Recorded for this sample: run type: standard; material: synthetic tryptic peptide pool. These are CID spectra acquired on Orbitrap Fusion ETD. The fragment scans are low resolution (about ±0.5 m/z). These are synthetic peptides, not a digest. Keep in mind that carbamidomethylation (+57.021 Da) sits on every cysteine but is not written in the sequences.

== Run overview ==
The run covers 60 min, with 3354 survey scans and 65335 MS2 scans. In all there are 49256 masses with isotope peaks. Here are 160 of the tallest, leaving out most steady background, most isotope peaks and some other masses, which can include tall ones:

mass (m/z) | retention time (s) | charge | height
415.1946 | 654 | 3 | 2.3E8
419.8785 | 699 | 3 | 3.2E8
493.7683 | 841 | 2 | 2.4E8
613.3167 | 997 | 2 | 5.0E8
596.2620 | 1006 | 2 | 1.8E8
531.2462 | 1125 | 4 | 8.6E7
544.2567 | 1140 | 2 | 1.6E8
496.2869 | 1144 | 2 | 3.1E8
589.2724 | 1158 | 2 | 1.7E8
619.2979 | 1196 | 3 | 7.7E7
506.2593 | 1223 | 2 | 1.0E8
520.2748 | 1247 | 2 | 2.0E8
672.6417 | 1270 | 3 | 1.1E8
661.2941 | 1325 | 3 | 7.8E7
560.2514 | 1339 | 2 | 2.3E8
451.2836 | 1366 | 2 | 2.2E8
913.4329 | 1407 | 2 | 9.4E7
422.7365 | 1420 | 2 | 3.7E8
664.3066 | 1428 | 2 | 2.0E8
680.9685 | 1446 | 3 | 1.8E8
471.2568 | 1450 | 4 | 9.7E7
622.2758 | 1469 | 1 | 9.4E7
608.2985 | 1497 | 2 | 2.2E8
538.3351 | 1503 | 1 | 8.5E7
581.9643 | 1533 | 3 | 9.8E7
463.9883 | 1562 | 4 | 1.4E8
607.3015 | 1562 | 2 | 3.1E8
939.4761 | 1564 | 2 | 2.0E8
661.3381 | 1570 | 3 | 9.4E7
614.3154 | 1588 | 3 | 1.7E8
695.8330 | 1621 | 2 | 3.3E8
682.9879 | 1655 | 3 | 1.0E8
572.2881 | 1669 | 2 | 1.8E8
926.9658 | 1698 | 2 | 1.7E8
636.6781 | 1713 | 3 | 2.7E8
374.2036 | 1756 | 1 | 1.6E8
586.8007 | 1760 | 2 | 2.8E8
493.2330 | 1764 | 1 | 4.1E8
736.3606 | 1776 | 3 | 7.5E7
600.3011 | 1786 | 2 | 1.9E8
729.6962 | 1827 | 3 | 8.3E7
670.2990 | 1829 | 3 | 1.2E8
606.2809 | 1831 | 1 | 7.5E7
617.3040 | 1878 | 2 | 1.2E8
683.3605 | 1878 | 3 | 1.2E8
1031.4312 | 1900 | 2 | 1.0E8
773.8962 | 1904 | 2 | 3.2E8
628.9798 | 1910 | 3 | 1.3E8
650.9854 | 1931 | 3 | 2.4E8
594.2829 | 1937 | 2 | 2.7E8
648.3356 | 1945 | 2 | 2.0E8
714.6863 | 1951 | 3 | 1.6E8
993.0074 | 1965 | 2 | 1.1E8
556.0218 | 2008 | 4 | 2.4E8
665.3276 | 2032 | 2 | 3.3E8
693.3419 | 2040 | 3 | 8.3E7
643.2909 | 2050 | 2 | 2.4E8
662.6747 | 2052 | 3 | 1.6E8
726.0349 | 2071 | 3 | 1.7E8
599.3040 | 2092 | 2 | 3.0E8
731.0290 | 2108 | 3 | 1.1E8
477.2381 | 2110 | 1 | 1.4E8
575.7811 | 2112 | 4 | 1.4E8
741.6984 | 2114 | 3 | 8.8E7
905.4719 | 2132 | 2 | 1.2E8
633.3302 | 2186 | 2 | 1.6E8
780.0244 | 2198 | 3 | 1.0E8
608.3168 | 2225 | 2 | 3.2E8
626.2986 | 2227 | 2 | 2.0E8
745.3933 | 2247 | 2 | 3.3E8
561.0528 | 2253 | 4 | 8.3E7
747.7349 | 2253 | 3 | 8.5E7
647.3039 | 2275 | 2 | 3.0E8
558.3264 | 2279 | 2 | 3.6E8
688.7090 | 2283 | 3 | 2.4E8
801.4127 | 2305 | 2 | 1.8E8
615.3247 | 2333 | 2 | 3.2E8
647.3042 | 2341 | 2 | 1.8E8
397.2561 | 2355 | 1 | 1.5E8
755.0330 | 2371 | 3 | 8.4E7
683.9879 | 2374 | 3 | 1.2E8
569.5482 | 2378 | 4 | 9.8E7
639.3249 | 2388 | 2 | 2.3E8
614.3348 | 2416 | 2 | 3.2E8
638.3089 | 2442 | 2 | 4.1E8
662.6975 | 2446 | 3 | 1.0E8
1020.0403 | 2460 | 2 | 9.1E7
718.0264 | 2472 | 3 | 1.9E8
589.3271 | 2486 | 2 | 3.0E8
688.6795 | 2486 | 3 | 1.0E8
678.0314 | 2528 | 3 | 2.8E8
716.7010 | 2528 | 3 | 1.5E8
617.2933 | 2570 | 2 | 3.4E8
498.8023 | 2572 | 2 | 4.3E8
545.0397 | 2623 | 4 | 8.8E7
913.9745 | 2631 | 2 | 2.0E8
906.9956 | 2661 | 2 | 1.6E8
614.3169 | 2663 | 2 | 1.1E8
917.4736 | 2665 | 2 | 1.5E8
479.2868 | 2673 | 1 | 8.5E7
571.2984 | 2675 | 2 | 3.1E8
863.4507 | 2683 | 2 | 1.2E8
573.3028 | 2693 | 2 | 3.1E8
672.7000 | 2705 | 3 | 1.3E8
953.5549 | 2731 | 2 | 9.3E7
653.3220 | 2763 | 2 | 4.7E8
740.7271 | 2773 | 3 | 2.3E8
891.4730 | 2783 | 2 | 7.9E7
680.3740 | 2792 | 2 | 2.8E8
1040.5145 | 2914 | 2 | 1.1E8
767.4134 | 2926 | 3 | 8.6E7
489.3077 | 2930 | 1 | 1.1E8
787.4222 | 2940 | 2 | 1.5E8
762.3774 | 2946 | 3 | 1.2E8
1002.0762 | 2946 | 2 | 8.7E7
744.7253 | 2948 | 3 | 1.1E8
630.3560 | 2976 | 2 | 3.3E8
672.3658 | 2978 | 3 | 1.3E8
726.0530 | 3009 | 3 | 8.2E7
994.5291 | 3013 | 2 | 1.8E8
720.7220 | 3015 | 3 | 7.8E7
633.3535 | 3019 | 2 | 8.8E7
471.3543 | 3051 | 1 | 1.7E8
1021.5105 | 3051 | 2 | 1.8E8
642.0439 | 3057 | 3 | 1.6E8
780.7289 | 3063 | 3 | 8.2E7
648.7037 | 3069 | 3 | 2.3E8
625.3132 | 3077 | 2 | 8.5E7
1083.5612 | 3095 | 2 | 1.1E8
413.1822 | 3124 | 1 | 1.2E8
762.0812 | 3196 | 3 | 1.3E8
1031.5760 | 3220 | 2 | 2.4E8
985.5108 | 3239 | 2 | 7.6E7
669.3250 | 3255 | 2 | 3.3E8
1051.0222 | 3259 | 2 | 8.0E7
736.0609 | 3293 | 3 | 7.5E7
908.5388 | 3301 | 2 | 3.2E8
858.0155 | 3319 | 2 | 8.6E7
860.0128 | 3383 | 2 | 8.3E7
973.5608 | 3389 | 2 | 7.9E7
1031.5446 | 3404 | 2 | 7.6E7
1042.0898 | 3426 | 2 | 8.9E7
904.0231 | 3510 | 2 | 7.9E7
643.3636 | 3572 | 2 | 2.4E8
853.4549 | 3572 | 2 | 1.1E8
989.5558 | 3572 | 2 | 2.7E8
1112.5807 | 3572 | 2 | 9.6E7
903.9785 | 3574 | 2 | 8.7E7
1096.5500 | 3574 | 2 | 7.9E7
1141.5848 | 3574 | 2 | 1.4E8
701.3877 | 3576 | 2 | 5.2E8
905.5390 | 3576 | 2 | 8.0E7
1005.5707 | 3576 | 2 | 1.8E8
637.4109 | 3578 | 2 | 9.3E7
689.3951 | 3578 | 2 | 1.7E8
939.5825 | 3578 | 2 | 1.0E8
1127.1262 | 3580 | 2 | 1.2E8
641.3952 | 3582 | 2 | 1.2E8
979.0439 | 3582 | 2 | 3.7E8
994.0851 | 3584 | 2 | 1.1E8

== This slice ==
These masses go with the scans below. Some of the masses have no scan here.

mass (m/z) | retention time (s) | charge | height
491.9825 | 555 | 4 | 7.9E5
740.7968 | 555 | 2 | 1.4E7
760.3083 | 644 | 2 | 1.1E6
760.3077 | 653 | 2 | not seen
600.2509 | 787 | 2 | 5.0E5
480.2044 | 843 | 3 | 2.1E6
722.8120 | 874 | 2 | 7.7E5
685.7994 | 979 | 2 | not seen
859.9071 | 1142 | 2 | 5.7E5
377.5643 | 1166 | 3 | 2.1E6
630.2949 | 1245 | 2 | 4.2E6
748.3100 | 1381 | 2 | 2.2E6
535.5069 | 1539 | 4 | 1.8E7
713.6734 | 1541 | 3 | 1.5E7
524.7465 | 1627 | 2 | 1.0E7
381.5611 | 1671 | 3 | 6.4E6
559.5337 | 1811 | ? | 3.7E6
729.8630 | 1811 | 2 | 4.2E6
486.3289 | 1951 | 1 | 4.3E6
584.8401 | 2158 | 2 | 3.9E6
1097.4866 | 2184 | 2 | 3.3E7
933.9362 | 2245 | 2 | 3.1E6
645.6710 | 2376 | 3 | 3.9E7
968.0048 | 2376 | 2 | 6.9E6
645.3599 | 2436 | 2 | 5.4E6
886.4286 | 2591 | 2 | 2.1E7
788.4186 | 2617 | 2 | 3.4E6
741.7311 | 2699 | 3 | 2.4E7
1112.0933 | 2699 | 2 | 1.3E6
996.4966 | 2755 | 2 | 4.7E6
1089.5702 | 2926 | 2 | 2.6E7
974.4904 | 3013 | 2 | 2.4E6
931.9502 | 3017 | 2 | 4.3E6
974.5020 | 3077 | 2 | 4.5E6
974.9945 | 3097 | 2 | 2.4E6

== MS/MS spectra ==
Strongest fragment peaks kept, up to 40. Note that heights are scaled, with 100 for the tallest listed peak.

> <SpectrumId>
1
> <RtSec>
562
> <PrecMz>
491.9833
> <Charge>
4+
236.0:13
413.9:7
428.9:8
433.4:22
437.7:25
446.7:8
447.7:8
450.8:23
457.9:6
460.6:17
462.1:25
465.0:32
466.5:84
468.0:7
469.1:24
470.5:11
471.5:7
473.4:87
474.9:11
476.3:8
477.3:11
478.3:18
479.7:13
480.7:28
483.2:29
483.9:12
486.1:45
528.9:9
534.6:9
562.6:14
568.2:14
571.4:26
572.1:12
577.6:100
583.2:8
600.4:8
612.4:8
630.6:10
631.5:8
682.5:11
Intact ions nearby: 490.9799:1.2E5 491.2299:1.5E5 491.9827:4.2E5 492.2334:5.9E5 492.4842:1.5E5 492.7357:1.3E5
Top hit: HLLTHGGPRPHHCTQCG
Match confidence: 75%
Labelled peaks: y2 = 236.0 | y4 = 465.0 | b9-H2O^2+ = 476.3 | y14^3+ or b14^3+ = 534.6 | b15^3+ = 577.6 | y12^2+ = 682.5

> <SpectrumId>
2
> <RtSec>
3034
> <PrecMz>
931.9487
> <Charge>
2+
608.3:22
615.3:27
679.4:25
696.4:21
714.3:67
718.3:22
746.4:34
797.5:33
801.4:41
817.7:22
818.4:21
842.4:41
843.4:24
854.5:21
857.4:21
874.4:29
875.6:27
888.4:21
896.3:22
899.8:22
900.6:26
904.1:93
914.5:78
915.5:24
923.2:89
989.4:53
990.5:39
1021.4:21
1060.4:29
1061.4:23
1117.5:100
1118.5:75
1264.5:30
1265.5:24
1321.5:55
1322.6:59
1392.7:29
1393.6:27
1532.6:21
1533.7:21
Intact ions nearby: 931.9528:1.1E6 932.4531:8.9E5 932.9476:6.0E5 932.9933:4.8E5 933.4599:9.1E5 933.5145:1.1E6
Top hit: LDLEAGFGAFYANYSPK
Match confidence: 99%
Labelled peaks: y5 = 608.3 | y6 = 679.4 | a7 = 718.3 | b7 = 746.4 | y7 = 842.4 | y7 isotope = 843.4 | b9 = 874.4 | precursor-H2O^2+ = 923.2 | y8 = 989.4 | y8 isotope = 990.5 | b10 = 1021.4 | y9 = 1060.4 | y9 isotope = 1061.4 | y10 = 1117.5 | y10 isotope = 1118.5 | y11 = 1264.5 | y11 isotope = 1265.5 | y12 = 1321.5 | y13 = 1392.7 | y13 isotope = 1393.6 | b14 = 1532.6 | b14 isotope = 1533.7

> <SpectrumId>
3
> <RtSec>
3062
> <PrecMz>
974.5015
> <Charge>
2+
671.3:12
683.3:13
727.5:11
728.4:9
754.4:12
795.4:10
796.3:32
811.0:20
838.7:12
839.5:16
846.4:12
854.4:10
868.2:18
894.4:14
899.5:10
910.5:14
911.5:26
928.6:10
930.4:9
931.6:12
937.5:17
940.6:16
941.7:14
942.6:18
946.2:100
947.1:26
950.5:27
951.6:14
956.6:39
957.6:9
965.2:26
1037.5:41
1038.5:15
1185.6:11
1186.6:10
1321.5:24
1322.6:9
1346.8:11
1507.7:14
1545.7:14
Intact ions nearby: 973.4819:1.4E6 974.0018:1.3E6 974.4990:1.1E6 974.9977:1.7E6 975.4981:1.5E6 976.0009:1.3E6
Top hit: DVIIWGNISGNNYVDLR
Match confidence: 90%
Labelled peaks: y13^2+ = 754.4 | y14^2+ = 811.0 | b8-NH3 = 894.4 | b8 = 911.5 | y8 = 950.5 | y8 isotope = 951.6 | y9 = 1037.5 | y12 = 1321.5 | y12 isotope = 1322.6 | y13 = 1507.7 | b14 = 1545.7

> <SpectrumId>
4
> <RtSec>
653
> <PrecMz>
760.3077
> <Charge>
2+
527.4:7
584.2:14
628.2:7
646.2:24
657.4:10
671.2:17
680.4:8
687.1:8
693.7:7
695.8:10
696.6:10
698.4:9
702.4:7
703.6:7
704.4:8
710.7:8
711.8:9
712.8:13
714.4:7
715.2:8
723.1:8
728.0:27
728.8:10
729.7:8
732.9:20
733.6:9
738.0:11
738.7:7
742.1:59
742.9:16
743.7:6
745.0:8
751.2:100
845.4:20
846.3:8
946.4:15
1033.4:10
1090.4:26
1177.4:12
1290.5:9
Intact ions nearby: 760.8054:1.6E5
Top hit: LDGGSGSTSSSGCHPGG
Match confidence: 99%
Labelled peaks: y5 = 527.4 | y6 = 584.2 | y15^2+ or b14^2+ = 646.2 | y7 = 671.2 | precursor-H2O^2+ = 751.2 | y9 = 845.4 | y9 isotope = 846.3 | y10 = 946.4 | y11 = 1033.4 | y12 = 1090.4 | y13 = 1177.4 | b14 = 1290.5

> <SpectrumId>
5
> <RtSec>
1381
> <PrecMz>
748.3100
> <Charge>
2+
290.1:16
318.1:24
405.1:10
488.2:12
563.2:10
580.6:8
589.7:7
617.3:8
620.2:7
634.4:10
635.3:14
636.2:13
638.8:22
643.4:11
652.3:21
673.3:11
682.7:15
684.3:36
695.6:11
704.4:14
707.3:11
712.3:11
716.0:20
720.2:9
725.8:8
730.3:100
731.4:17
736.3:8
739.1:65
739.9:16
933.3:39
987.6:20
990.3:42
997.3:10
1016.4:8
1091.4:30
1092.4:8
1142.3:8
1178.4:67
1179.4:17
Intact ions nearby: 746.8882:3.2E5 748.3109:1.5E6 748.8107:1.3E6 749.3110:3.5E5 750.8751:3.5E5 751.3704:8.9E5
Top hit: MWSTGPEARDGDSS
Match confidence: 99%
Labelled peaks: a2 or y3-H2O = 290.1 | b2 = 318.1 | b3 = 405.1 | b4-H2O = 488.2 | b5 = 563.2 | y12^2+ = 589.7 | y6 = 636.2 | b12^2+ = 652.3 | y13^2+ = 682.7 | y7 = 707.3 | precursor-H2O^2+ = 739.1 | y9 = 933.3 | y10 = 990.3 | b9 = 1016.4 | y11 = 1091.4 | y11 isotope = 1092.4 | y12 = 1178.4 | y12 isotope = 1179.4

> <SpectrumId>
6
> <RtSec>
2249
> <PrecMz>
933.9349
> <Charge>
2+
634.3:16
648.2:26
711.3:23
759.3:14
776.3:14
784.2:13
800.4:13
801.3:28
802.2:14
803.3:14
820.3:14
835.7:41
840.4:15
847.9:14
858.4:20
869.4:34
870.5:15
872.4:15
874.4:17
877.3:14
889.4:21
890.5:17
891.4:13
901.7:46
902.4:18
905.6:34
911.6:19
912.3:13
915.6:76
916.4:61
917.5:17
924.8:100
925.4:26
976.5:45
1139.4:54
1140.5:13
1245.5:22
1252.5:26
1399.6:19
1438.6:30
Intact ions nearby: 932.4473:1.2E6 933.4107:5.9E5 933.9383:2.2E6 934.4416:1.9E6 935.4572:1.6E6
Top hit: QNSVGEIYSLQGHGFGSS
Match confidence: 90%
Labelled peaks: y7 = 648.2 | b7-NH3 = 711.3 | y8-NH3 = 759.3 | y8 = 776.3 | y9-NH3 = 872.4 | b8-NH3 = 874.4 | y9 = 889.4 | precursor-H2O^2+ = 924.8 | y10 = 976.5 | y11 = 1139.4 | y11 isotope = 1140.5 | y12 = 1252.5 | y14 = 1438.6

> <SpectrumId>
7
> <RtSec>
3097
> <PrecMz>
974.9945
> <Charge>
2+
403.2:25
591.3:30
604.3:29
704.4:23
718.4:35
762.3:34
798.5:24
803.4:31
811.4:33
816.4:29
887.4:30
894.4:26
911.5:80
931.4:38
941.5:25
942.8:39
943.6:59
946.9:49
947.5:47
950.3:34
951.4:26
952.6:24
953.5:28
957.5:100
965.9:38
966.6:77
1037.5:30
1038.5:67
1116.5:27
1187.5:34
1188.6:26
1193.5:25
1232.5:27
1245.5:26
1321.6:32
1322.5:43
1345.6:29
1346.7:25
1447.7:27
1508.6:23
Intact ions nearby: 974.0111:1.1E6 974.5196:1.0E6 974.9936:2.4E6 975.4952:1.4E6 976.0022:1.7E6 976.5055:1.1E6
Top hit: DVIIWGNISGN(deam)NYVDLR
Match confidence: 55%
Alternatives: DVIIWGNISGNN(deam)YVDLR, 40%
Positional isomers that this scan does not fully resolve.
Labelled peaks (best match): y3 = 403.2 | b7 = 798.5 | y14^2+ = 811.4 | y7 = 894.4 | b8 = 911.5 | precursor-H2O^2+ = 965.9 | b10-H2O = 1037.5 | y9 = 1038.5 | y12 = 1322.5 | b13 = 1447.7 | y13 = 1508.6

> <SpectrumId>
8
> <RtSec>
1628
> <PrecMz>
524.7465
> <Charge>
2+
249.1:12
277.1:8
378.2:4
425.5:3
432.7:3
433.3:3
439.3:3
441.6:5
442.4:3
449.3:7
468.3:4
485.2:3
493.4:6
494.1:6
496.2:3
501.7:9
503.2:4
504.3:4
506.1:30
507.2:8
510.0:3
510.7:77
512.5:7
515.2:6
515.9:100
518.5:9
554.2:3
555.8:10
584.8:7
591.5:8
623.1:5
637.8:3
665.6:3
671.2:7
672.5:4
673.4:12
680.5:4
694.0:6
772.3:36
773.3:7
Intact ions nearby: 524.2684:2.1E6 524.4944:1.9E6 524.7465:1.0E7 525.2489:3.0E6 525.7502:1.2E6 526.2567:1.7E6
Top hit: IYTWNSAGH
Match confidence: 95%
Labelled peaks: a2 = 249.1 | b2 = 277.1 | b3 = 378.2 | y5 = 485.2 | precursor-H2O^2+ = 515.9 | y6 = 671.2 | y7 = 772.3 | y7 isotope = 773.3

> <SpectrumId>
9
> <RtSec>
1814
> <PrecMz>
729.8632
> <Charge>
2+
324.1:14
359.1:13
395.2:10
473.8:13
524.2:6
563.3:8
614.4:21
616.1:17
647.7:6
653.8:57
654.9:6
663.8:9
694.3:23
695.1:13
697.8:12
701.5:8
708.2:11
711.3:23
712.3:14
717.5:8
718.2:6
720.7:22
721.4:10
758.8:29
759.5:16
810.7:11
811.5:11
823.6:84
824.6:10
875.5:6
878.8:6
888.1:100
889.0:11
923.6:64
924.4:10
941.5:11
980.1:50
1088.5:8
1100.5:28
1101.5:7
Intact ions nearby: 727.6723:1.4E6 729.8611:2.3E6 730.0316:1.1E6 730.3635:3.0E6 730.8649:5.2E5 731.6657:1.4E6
Top hit: CPLFAQQRVPEGG
Match confidence: 99%
Labelled peaks: y4 = 359.1 | y6 = 614.4 | b6 = 717.5 | precursor-H2O^2+ = 720.7 | y9 = 941.5 | y10 = 1088.5 | b9 = 1100.5 | b9 isotope = 1101.5

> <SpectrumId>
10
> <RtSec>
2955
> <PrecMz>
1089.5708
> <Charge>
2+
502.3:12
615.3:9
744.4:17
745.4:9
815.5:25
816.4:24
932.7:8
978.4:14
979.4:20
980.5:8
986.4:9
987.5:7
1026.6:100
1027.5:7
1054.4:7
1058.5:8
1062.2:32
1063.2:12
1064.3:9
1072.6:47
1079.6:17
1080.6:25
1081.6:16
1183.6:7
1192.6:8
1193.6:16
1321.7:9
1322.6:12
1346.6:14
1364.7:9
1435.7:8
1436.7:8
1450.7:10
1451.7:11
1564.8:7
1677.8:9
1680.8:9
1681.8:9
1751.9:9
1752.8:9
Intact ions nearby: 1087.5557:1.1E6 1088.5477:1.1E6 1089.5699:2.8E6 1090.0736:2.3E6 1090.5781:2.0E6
Top hit: NSILATEQEITYAELNLQK
Match confidence: 99%
Labelled peaks: y4 = 502.3 | y5 = 615.3 | y6 = 744.4 | y6 isotope = 745.4 | y7 = 815.5 | y16^2+ = 932.7 | y8 = 978.4 | b9 = 986.4 | y9 = 1079.6 | precursor-H2O^2+ = 1080.6 | b11-NH3 = 1183.6 | y10 = 1192.6 | y11 = 1321.7 | b12-NH3 = 1346.6

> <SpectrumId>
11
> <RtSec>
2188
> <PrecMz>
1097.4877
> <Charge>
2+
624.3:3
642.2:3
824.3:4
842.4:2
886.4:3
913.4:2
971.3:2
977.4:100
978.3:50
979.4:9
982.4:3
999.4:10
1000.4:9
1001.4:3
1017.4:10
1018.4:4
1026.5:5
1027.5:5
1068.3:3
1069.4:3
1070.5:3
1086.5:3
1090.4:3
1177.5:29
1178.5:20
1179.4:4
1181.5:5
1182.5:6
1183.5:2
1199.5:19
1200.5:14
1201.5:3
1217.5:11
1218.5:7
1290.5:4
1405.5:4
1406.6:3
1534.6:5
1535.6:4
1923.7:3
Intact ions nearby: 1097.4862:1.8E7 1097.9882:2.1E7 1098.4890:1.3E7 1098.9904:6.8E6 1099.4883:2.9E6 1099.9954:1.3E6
Top hit: ESENSIEDISLPECTAM(ox)PR
Match confidence: 90%
Labelled peaks: b6-H2O = 642.2 | y14^2+ = 824.3 | b8-H2O = 886.4 | y8 = 977.4 | y8 isotope = 978.3 | b9-H2O = 999.4 | b9 = 1017.4 | b9 isotope = 1018.4 | b10-H2O = 1086.5 | y9 = 1090.4 | y10 = 1177.5 | y10 isotope = 1178.5 | b11-H2O = 1199.5 | b11 = 1217.5 | b11 isotope = 1218.5 | y11 = 1290.5 | y12 = 1405.5 | y12 isotope = 1406.6 | y13 = 1534.6 | y13 isotope = 1535.6

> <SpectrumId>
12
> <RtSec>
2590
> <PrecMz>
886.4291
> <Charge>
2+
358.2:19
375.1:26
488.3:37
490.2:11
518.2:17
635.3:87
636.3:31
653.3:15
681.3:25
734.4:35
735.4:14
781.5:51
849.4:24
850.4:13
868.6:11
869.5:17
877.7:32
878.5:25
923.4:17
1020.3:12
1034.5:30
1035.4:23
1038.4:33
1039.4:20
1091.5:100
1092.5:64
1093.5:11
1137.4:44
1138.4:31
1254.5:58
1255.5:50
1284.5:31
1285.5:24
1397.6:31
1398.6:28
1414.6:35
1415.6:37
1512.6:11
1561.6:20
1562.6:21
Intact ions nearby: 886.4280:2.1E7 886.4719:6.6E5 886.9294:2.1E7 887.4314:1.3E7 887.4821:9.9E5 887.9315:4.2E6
Top hit: PLFCYGGQDVFLNNK
Match confidence: 99%
Labelled peaks: b3 = 358.2 | y3 = 375.1 | y4 = 488.3 | a4 = 490.2 | b4 = 518.2 | y5 = 635.3 | y5 isotope = 636.3 | a5 = 653.3 | b5 = 681.3 | y6 = 734.4 | y6 isotope = 735.4 | y13^2+ = 781.5 | y7 = 849.4 | y7 isotope = 850.4 | precursor-H2O^2+ = 877.7 | b8 = 923.4 | b9-H2O = 1020.3 | y9 = 1034.5 | y9 isotope = 1035.4 | b9 = 1038.4 | b9 isotope = 1039.4 | y10 = 1091.5 | y10 isotope = 1092.5 | b10 = 1137.4 | b10 isotope = 1138.4 | y11 = 1254.5 | y11 isotope = 1255.5 | b11 = 1284.5 | b11 isotope = 1285.5 | b12 = 1397.6 | b12 isotope = 1398.6 | y12 = 1414.6 | y12 isotope = 1415.6 | y13 = 1561.6 | y13 isotope = 1562.6

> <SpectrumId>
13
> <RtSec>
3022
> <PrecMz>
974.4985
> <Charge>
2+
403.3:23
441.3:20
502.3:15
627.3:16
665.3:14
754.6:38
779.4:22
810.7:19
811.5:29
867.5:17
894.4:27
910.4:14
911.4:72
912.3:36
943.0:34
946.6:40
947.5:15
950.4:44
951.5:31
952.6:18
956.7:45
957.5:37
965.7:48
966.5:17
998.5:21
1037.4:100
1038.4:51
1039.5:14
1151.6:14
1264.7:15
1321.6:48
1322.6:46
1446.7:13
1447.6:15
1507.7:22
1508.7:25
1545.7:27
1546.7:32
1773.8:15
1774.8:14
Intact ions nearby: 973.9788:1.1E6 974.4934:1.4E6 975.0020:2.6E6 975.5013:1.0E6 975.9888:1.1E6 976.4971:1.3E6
The same precursor as scan 3. The peaks in common include that scan's b8, b14, y8, y9, y12, y13, y13^2+ and y14^2+.
Top hit: DVIIWGNISGNNYVDLR
Match confidence: 99%
Labelled peaks: y3 = 403.3 | b4 = 441.3 | y4 = 502.3 | b5 = 627.3 | y5 = 665.3 | y13^2+ = 754.6 | y6 = 779.4 | y14^2+ = 810.7 | y15^2+ = 867.5 | b8-NH3 = 894.4 | b8 = 911.4 | b8 isotope = 912.3 | y8 = 950.4 | y8 isotope = 951.5 | precursor-H2O^2+ = 965.7 | b9 = 998.5 | y9 = 1037.4 | y9 isotope = 1038.4 | b11-H2O = 1151.6 | y11 = 1264.7 | y12 = 1321.6 | y12 isotope = 1322.6 | b13 = 1446.7 | b13 isotope = 1447.6 | y13 = 1507.7 | y13 isotope = 1508.7 | b14 = 1545.7 | b14 isotope = 1546.7 | b16 = 1773.8 | b16 isotope = 1774.8

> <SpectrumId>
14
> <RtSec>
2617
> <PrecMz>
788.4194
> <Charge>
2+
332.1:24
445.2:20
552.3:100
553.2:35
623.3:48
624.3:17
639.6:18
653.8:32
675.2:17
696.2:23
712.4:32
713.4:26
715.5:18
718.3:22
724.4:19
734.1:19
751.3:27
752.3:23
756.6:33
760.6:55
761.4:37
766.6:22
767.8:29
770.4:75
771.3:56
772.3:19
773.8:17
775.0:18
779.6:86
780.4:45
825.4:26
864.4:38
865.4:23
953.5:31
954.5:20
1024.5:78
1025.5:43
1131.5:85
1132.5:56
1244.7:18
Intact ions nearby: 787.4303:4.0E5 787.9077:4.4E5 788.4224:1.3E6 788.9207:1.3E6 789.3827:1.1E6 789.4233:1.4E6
Top hit: ALM(ox)LPAVLQAPGNHQ
Match confidence: 99%
Labelled peaks: b3 = 332.1 | b4 = 445.2 | y5 = 552.3 | y5 isotope = 553.2 | y6 = 623.3 | y6 isotope = 624.3 | y13^2+ = 696.2 | b7 = 712.4 | b14^2+ = 715.5 | y7 = 751.3 | precursor-H2O^2+ = 779.6 | b8 = 825.4 | y8 = 864.4 | y8 isotope = 865.4 | b9 = 953.5 | b9 isotope = 954.5 | b10 = 1024.5 | b10 isotope = 1025.5 | y11 = 1131.5 | y11 isotope = 1132.5 | y12 = 1244.7

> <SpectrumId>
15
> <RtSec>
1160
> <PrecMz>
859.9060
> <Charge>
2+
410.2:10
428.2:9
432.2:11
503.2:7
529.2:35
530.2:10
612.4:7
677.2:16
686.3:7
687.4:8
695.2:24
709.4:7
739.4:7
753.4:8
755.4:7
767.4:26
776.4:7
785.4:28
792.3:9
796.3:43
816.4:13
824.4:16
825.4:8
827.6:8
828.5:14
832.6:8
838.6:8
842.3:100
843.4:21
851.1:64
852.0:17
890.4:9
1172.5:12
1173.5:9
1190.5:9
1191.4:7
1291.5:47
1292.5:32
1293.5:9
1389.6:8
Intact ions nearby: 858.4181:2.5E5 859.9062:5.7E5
Top hit: ATGTPTTTVDSSAPPCR
Match confidence: 90%
Labelled peaks: b5-H2O = 410.2 | b5 = 428.2 | y3 = 432.2 | y4 or b6 = 529.2 | b7-H2O = 612.4 | y6 = 687.4 | y16^2+ = 824.4 | precursor-H2O^2+ = 851.1 | b13-H2O or y11-H2O = 1172.5 | y11 or b13 = 1190.5 | y12 = 1291.5 | y12 isotope = 1292.5

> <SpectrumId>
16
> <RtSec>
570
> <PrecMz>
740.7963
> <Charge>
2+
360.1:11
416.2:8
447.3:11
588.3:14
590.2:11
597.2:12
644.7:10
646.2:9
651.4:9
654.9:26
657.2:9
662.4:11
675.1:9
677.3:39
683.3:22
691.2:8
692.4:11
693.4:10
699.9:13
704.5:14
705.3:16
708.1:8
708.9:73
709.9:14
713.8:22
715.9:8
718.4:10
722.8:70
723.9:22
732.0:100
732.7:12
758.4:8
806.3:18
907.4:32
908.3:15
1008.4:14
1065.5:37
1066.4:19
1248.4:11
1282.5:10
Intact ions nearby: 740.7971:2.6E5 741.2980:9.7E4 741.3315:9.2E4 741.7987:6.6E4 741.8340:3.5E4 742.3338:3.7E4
Top hit: ATDQGTTESTEHM(ox)G
Match confidence: 99%
Labelled peaks: y3 = 360.1 | b4 = 416.2 | y5 = 590.2 | y11^2+ = 597.2 | y12^2+ = 654.9 | b7-H2O = 657.2 | y6 = 677.3 | y13^2+ = 705.3 | precursor-H2O^2+ = 732.0 | y7 = 806.3 | y8 = 907.4 | y8 isotope = 908.3 | y9 = 1008.4 | y10 = 1065.5 | y10 isotope = 1066.4

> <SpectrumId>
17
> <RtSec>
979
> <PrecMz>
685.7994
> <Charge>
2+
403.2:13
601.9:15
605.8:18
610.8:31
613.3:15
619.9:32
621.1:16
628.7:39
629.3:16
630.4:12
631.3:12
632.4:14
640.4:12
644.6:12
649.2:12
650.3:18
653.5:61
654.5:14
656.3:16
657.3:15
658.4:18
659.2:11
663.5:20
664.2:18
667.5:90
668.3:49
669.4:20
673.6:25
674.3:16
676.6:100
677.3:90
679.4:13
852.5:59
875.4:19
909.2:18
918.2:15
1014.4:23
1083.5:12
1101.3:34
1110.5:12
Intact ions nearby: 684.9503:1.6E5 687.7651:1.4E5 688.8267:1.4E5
Top hit: RYVCSNSFSHN
Match confidence: 50%
Labelled peaks: b10^2+ = 619.9 | b5-NH3 = 649.2 | precursor-H2O^2+ = 676.6 | b8 = 1014.4 | b9-H2O = 1083.5 | b9 = 1101.3

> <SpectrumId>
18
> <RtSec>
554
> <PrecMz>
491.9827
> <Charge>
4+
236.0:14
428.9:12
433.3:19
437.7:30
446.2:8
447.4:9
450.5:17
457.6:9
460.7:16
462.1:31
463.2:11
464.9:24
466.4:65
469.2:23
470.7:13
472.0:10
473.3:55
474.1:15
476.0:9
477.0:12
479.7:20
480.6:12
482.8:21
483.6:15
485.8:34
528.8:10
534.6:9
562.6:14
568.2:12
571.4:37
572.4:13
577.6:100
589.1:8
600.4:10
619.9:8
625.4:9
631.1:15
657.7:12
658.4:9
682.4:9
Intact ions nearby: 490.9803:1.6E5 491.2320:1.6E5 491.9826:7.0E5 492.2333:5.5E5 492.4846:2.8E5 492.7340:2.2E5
Top hit: HLLTHGGPRPHHCTQCG
Match confidence: 99%
Labelled peaks: y2 = 236.0 | y4 = 464.9 | y14^3+ or b14^3+ = 534.6 | b15^3+ = 577.6 | y10^2+ = 625.4 | y12^2+ = 682.4

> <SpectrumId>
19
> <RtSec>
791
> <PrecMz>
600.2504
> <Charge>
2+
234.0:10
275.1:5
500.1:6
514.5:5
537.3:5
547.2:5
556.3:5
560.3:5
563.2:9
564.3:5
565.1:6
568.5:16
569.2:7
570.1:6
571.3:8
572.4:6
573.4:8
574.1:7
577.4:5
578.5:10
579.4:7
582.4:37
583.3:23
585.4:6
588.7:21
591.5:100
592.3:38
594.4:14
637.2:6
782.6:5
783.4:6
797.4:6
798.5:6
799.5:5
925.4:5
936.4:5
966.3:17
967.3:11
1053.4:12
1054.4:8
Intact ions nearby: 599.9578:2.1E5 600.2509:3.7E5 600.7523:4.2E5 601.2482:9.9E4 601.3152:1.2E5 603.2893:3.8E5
Top hit: CNQCGKAFSQ
Match confidence: 99%
Labelled peaks: y2 = 234.0 | b2 = 275.1 | b4 = 563.2 | precursor-H2O^2+ = 591.5 | y6 = 637.2 | y7 = 797.4 | y8 = 925.4 | b8 = 966.3 | b8 isotope = 967.3 | b9 = 1053.4 | b9 isotope = 1054.4

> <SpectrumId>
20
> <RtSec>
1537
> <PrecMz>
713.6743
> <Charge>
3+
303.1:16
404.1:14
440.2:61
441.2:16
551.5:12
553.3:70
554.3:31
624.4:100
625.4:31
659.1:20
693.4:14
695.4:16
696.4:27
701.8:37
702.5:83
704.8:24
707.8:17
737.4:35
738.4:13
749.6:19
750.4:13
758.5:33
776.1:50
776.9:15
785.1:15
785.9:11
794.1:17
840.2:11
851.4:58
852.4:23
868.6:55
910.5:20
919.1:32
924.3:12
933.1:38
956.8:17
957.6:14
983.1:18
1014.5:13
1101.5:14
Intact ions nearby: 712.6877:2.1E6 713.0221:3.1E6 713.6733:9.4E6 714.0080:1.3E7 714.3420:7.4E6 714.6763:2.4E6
Top hit: NECGKSFSQSYNLAIHQR
Match confidence: 99%
Labelled peaks: y2 = 303.1 | b3 = 404.1 | y3 = 440.2 | y3 isotope = 441.2 | y9^2+ = 551.5 | y4 = 553.3 | y4 isotope = 554.3 | y5 = 624.4 | y5 isotope = 625.4 | y11^2+ = 659.1 | b12^2+ = 701.8 | precursor-H2O^3+ = 707.8 | y6 = 737.4 | y6 isotope = 738.4 | b13^2+ = 758.5 | y13^2+ = 776.1 | b14^2+ = 794.1 | y14^2+ = 840.2 | y7 = 851.4 | y7 isotope = 852.4 | y15^2+ = 868.6 | b16^2+ = 919.1 | b17^2+ = 983.1 | y8 = 1014.5 | y9 = 1101.5

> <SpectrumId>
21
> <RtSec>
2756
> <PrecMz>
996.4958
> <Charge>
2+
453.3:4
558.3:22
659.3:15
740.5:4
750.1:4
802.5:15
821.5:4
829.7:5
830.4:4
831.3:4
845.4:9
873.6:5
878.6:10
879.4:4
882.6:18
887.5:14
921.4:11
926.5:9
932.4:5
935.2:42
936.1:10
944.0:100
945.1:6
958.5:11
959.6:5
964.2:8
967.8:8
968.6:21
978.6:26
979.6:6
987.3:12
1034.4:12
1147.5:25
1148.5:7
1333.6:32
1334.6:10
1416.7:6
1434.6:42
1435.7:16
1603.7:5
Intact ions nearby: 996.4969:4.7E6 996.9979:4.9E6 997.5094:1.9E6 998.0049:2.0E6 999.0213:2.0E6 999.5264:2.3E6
Top hit: DLCPHLGQILGETPQNLS
Match confidence: 99%
Labelled peaks: y5 = 558.3 | y6 = 659.3 | y15^2+ = 802.5 | b15^2+ = 830.4 | y8 = 845.4 | y16-H2O^2+ = 873.6 | y16^2+ = 882.6 | b16^2+ = 887.5 | b8 = 921.4 | b17-H2O^2+ = 935.2 | b17^2+ = 944.0 | y9 = 958.5 | y9 isotope = 959.6 | precursor-H2O^2+ = 987.3 | b9 = 1034.4 | b10 = 1147.5 | b10 isotope = 1148.5 | b12 = 1333.6 | b12 isotope = 1334.6 | b13-H2O = 1416.7 | b13 = 1434.6 | b13 isotope = 1435.7 | y15 = 1603.7

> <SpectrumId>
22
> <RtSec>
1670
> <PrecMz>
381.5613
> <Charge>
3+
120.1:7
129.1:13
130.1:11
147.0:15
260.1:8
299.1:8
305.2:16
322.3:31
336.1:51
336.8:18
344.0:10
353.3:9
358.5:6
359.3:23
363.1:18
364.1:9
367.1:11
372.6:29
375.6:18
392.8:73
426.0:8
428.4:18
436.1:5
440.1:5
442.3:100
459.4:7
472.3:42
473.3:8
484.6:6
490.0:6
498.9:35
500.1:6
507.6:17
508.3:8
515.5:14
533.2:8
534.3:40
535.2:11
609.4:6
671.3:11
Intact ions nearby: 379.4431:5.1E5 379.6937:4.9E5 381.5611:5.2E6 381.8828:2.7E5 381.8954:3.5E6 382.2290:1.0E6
Top hit: RETFHLVLK
Match confidence: 99%
Labelled peaks: imm(F) = 120.1 | a1 or y1-H2O = 129.1 | y1 = 147.0 | y2 = 260.1 | y5^2+ = 305.2 | b5^2+ = 336.1 | y3 = 359.3 | precursor-H2O^3+ = 375.6 | b6^2+ = 392.8 | b7^2+ = 442.3 | y4 = 472.3 | y4 isotope = 473.3 | b8^2+ = 498.9 | b4 = 534.3 | b4 isotope = 535.2 | y5 = 609.4 | b5 = 671.3

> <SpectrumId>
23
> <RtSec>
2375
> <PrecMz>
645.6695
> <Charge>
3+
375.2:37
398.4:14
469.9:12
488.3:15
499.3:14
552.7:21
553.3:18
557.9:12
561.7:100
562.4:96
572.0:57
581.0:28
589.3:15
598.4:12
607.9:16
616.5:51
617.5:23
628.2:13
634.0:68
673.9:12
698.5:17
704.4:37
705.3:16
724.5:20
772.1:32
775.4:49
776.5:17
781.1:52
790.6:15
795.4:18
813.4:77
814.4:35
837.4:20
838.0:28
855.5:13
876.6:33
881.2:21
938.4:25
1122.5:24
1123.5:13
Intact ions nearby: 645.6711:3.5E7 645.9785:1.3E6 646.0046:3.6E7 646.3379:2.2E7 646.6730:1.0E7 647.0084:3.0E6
Top hit: SHLIFSQPSYADTLISR
Match confidence: 99%
Labelled peaks: y3 = 375.2 | y8^2+ = 469.9 | y4 = 488.3 | b9^2+ = 499.3 | y10^2+ = 561.7 | b10-H2O^2+ = 572.0 | b10^2+ = 581.0 | y5 = 589.3 | b5 = 598.4 | b11^2+ = 616.5 | b12^2+ = 673.9 | y6 = 704.4 | y6 isotope = 705.3 | b13^2+ = 724.5 | b14-H2O^2+ = 772.1 | y7 = 775.4 | y7 isotope = 776.5 | b14^2+ = 781.1 | y14-H2O^2+ = 790.6 | b7-H2O = 795.4 | b7 = 813.4 | b7 isotope = 814.4 | b15^2+ = 837.4 | b16^2+ = 881.2 | y8 = 938.4 | y10 = 1122.5 | y10 isotope = 1123.5

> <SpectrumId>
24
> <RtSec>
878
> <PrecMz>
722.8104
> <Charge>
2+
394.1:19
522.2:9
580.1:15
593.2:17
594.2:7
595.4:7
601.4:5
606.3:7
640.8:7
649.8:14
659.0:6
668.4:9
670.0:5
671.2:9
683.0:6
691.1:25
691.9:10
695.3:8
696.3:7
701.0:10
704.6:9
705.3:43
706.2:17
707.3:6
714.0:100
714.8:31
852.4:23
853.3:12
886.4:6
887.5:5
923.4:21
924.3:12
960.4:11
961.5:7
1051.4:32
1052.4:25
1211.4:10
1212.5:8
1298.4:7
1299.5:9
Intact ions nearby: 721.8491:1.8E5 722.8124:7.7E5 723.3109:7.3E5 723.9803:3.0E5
Top hit: SGEAHELQAQCSQ
Match confidence: 90%
Labelled peaks: y3 = 394.1 | y4 = 522.2 | y5 = 593.2 | y5 isotope = 594.2 | b11^2+ = 606.3 | b12^2+ = 649.8 | precursor-H2O^2+ = 714.0 | b8 = 852.4 | b8 isotope = 853.3 | b9 = 923.4 | b9 isotope = 924.3 | b10 = 1051.4 | b10 isotope = 1052.4 | b11 = 1211.4 | b11 isotope = 1212.5 | b12 = 1298.4

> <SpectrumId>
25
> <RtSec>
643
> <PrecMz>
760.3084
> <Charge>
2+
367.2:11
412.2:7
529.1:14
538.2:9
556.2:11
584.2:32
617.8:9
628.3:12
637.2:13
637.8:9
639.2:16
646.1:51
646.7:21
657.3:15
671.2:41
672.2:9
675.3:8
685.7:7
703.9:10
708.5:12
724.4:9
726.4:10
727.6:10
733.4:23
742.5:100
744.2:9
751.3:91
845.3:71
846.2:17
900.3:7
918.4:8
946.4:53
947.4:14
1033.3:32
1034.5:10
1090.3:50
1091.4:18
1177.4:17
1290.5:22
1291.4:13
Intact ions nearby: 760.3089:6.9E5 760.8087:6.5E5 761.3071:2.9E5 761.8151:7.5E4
The same precursor as scan 4 and at about the same time. Shared peaks include scan 4's b14, y6, y7, y9, y10, y11, y12 and y13.
Top hit: LDGGSGSTSSSGCHPGG
Match confidence: 99%
Labelled peaks: y4 = 367.2 | b5-H2O = 412.2 | b7-H2O = 556.2 | y6 = 584.2 | y14^2+ = 617.8 | y15^2+ = 646.1 | b8-H2O = 657.3 | y7 = 671.2 | y7 isotope = 672.2 | b8 = 675.3 | y16^2+ = 703.9 | b9-H2O = 744.2 | precursor-H2O^2+ = 751.3 | y9 = 845.3 | y9 isotope = 846.2 | y10 = 946.4 | y10 isotope = 947.4 | y11 = 1033.3 | y11 isotope = 1034.5 | y12 = 1090.3 | y12 isotope = 1091.4 | y13 = 1177.4 | b14 = 1290.5 | y15 = 1291.4

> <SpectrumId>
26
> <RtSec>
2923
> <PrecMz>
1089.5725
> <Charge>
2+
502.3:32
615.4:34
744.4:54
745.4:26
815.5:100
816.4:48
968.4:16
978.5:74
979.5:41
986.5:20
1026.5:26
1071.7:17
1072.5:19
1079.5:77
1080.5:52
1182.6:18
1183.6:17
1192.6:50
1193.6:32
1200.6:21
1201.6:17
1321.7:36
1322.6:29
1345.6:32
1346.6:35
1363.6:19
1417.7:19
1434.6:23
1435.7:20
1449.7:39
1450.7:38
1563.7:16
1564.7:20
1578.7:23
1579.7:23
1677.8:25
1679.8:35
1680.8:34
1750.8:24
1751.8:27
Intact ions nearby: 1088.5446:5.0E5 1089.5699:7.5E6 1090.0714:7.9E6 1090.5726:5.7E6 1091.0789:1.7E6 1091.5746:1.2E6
The same precursor as scan 10. Shared peaks include that scan's y4, y5, y6, y7, y8, y9, y10 and y11.
Top hit: NSILATEQEITYAELNLQK
Match confidence: 99%
Labelled peaks: y4 = 502.3 | y5 = 615.4 | y6 = 744.4 | y6 isotope = 745.4 | y7 = 815.5 | y7 isotope = 816.4 | b9-H2O = 968.4 | y8 = 978.5 | y8 isotope = 979.5 | b9 = 986.5 | y9 = 1079.5 | b11-H2O = 1182.6 | y10 = 1192.6 | y10 isotope = 1193.6 | b11 = 1200.6 | b11 isotope = 1201.6 | y11 = 1321.7 | y11 isotope = 1322.6 | b12-H2O = 1345.6 | b12-NH3 = 1346.6 | b12 = 1363.6 | b13-NH3 = 1417.7 | b13 = 1434.6 | b13 isotope = 1435.7 | y12 = 1449.7 | y12 isotope = 1450.7 | b14 = 1563.7 | b14 isotope = 1564.7 | y13 = 1578.7 | y13 isotope = 1579.7 | y14 = 1679.8 | y14 isotope = 1680.8 | y15 = 1750.8 | y15 isotope = 1751.8

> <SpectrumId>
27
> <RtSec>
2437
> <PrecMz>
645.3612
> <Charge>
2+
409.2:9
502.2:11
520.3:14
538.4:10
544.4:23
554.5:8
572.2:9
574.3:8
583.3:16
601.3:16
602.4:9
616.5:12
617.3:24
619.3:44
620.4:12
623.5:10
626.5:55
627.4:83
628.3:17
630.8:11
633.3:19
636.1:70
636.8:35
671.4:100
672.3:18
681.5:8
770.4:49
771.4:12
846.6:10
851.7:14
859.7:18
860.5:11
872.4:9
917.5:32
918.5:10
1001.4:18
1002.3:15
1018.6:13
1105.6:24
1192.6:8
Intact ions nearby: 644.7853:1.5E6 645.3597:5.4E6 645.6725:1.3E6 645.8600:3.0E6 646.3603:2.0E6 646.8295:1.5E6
Top hit: PSSTFVPNILSK
Match confidence: 99%
Labelled peaks: b5-H2O = 502.2 | b5 = 520.3 | y5 = 574.3 | b6-H2O = 601.3 | b6 = 619.3 | b6 isotope = 620.4 | precursor-H2O^2+ = 636.1 | y6 = 671.4 | y6 isotope = 672.3 | y7 = 770.4 | y7 isotope = 771.4 | y8 = 917.5 | y8 isotope = 918.5 | y9 = 1018.6 | y10 = 1105.6 | y11 = 1192.6

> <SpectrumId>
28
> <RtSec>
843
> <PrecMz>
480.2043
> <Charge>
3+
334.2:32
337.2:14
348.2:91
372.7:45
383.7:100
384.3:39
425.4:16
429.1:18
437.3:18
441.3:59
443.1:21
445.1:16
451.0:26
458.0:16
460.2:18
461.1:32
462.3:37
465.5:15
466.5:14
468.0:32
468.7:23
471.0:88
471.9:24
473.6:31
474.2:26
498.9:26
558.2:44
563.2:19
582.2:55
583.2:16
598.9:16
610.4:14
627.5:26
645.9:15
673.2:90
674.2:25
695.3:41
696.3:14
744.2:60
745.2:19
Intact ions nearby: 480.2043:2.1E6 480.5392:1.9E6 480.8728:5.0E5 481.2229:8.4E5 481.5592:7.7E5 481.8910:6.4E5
Top hit: HHSGYLADDEASH
Match confidence: 99%
Labelled peaks: a3 = 334.2 | y6^2+ = 337.2 | b6^2+ = 348.2 | y7^2+ = 372.7 | b7^2+ = 383.7 | b8^2+ = 441.3 | y4 = 443.1 | precursor-H2O^3+ = 474.2 | b9^2+ = 498.9 | y5 = 558.2 | b10^2+ = 563.2 | b5 = 582.2 | b5 isotope = 583.2 | b11^2+ = 598.9 | y6 = 673.2 | y6 isotope = 674.2 | b6 = 695.3 | b6 isotope = 696.3 | y7 = 744.2 | y7 isotope = 745.2

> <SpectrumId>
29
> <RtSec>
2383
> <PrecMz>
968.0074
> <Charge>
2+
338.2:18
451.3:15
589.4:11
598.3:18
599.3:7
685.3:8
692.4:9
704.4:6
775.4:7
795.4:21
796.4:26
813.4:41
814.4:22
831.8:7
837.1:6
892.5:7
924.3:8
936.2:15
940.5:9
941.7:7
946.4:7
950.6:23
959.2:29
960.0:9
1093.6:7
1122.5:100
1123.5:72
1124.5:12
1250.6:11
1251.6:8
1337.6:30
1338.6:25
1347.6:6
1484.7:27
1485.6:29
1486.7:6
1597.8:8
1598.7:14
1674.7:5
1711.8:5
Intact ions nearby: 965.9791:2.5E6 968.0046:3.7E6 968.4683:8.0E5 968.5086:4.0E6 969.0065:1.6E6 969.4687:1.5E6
The same neutral mass as scan 23, in a different charge state and at about the same time. Shared peaks include that scan's b5, b7, y5, y6, y7 and y10.
Top hit: SHLIFSQPSYADTLISR
Match confidence: 99%
Labelled peaks: b3 = 338.2 | b4 = 451.3 | y5 = 589.4 | b5 = 598.3 | b5 isotope = 599.3 | b6 = 685.3 | y6 = 704.4 | y7 = 775.4 | b7-H2O = 795.4 | b7-NH3 = 796.4 | b7 = 813.4 | b7 isotope = 814.4 | b8-H2O = 892.5 | y16^2+ = 924.3 | precursor-H2O^2+ = 959.2 | y10 = 1122.5 | y10 isotope = 1123.5 | y11 = 1250.6 | y11 isotope = 1251.6 | y12 = 1337.6 | y12 isotope = 1338.6 | y13 = 1484.7 | y13 isotope = 1485.6 | y14 = 1597.8

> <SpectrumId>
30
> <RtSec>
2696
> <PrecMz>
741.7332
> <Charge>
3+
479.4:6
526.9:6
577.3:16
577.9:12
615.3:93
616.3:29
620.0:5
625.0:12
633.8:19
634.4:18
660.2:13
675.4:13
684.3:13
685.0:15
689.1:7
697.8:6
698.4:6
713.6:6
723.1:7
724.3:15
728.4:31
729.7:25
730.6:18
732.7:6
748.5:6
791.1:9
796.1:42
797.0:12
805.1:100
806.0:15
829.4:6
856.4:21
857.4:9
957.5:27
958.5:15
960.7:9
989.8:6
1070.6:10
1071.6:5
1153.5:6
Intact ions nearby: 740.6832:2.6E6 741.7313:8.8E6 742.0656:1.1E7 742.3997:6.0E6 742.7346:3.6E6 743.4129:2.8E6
Top hit: VQHSFETPNILTQLPTIER
Match confidence: 90%
Labelled peaks: y8^2+ = 479.4 | y9-H2O^2+ = 526.9 | b10^2+ = 577.3 | y5 = 615.3 | y5 isotope = 616.3 | b11-H2O^2+ = 625.0 | b11^2+ = 633.8 | b12-H2O^2+ = 675.4 | b12^2+ = 684.3 | y12-H2O^2+ = 689.1 | y12^2+ = 697.8 | y6 = 728.4 | b14-H2O^2+ = 796.1 | b14^2+ = 805.1 | b7 = 829.4 | y7 = 856.4 | y7 isotope = 857.4 | y8 = 957.5 | y8 isotope = 958.5 | b17^2+ = 960.7 | y9 = 1070.6 | y9 isotope = 1071.6 | b10 = 1153.5

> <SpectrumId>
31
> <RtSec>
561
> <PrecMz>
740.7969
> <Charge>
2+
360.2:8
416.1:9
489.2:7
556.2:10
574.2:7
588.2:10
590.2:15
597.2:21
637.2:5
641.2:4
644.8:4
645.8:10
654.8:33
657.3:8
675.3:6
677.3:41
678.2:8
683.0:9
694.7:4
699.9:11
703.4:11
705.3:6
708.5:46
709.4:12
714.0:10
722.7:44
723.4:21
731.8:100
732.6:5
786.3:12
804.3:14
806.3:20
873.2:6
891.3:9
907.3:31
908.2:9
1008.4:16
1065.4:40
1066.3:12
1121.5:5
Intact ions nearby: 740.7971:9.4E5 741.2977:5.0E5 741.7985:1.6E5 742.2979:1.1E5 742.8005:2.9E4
The same precursor as scan 16 and at about the same time. Recurring here: that scan's y6, y7, y8, y9, y10, y11^2+, y12^2+ and y13^2+.
Top hit: ATDQGTTESTEHM(ox)G
Match confidence: 99%
Labelled peaks: y3 = 360.2 | b4 = 416.1 | y4 = 489.2 | b6-H2O = 556.2 | b6 = 574.2 | y11-H2O^2+ = 588.2 | y5 = 590.2 | y11^2+ = 597.2 | y12-H2O^2+ = 645.8 | y12^2+ = 654.8 | b7-H2O = 657.3 | b7 = 675.3 | y6 = 677.3 | y6 isotope = 678.2 | b13^2+ = 703.4 | y13^2+ = 705.3 | precursor-H2O^2+ = 731.8 | b8-H2O = 786.3 | b8 = 804.3 | y7 = 806.3 | b9-H2O = 873.2 | b9 = 891.3 | y8 = 907.3 | y8 isotope = 908.2 | y9 = 1008.4 | y10 = 1065.4 | y10 isotope = 1066.3 | b11 = 1121.5

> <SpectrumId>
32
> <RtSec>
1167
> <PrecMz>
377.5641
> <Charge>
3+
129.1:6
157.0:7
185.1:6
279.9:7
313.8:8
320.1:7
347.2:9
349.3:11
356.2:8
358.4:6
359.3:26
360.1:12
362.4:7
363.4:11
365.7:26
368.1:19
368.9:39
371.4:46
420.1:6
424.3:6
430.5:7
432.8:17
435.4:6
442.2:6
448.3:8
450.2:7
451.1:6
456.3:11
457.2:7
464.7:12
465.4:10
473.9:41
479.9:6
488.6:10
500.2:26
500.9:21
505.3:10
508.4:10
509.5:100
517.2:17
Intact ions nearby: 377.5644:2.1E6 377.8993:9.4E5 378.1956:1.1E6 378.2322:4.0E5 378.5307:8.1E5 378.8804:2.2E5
Top hit: LAKLEAGTVTK
Match confidence: 90%
Alternatives: LAKELAKTEK, 10%
The fragments do not clearly separate these candidates.
Labelled peaks (best match): y1-H2O = 129.1 | b2 = 185.1 | b6^2+ = 313.8 | y3 = 347.2 | precursor-H2O^3+ = 371.4 | b9^2+ = 442.2 | y4 = 448.3 | y9^2+ = 473.9 | y5 = 505.3 | y10^2+ = 509.5

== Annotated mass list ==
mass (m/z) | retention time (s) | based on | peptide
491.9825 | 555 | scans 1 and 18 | HLLTHGGPRPHHCTQCG
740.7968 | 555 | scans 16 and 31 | ATDQGTTESTEHM(ox)G
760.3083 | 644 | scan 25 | LDGGSGSTSSSGCHPGG
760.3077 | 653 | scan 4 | LDGGSGSTSSSGCHPGG
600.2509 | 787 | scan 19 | CNQCGKAFSQ
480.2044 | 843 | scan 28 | HHSGYLADDEASH
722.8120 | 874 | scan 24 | SGEAHELQAQCSQ
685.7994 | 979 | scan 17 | RYVCSNSFSHN (uncertain)
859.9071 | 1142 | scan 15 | ATGTPTTTVDSSAPPCR
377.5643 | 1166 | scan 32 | LAKLEAGTVTK
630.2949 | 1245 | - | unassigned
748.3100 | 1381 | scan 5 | MWSTGPEARDGDSS
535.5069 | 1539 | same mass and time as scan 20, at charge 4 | NECGKSFSQSYNLAIHQR
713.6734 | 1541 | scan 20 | NECGKSFSQSYNLAIHQR
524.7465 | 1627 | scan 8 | IYTWNSAGH
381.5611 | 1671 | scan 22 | RETFHLVLK
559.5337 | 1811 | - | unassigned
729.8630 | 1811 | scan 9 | CPLFAQQRVPEGG
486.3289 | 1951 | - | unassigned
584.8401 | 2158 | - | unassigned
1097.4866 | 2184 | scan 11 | ESENSIEDISLPECTAM(ox)PR
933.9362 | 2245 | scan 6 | QNSVGEIYSLQGHGFGSS
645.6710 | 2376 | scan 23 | SHLIFSQPSYADTLISR
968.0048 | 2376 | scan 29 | SHLIFSQPSYADTLISR
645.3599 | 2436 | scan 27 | PSSTFVPNILSK
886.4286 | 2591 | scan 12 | PLFCYGGQDVFLNNK
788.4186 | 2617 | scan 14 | ALM(ox)LPAVLQAPGNHQ
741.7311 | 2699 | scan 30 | VQHSFETPNILTQLPTIER
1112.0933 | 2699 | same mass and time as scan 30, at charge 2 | VQHSFETPNILTQLPTIER
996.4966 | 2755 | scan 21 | DLCPHLGQILGETPQNLS
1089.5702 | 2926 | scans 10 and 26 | NSILATEQEITYAELNLQK
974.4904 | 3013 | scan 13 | DVIIWGNISGNNYVDLR
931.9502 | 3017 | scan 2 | LDLEAGFGAFYANYSPK
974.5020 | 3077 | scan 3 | DVIIWGNISGNNYVDLR
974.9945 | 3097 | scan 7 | DVIIWGNISGN(deam)NYVDLR (site uncertain)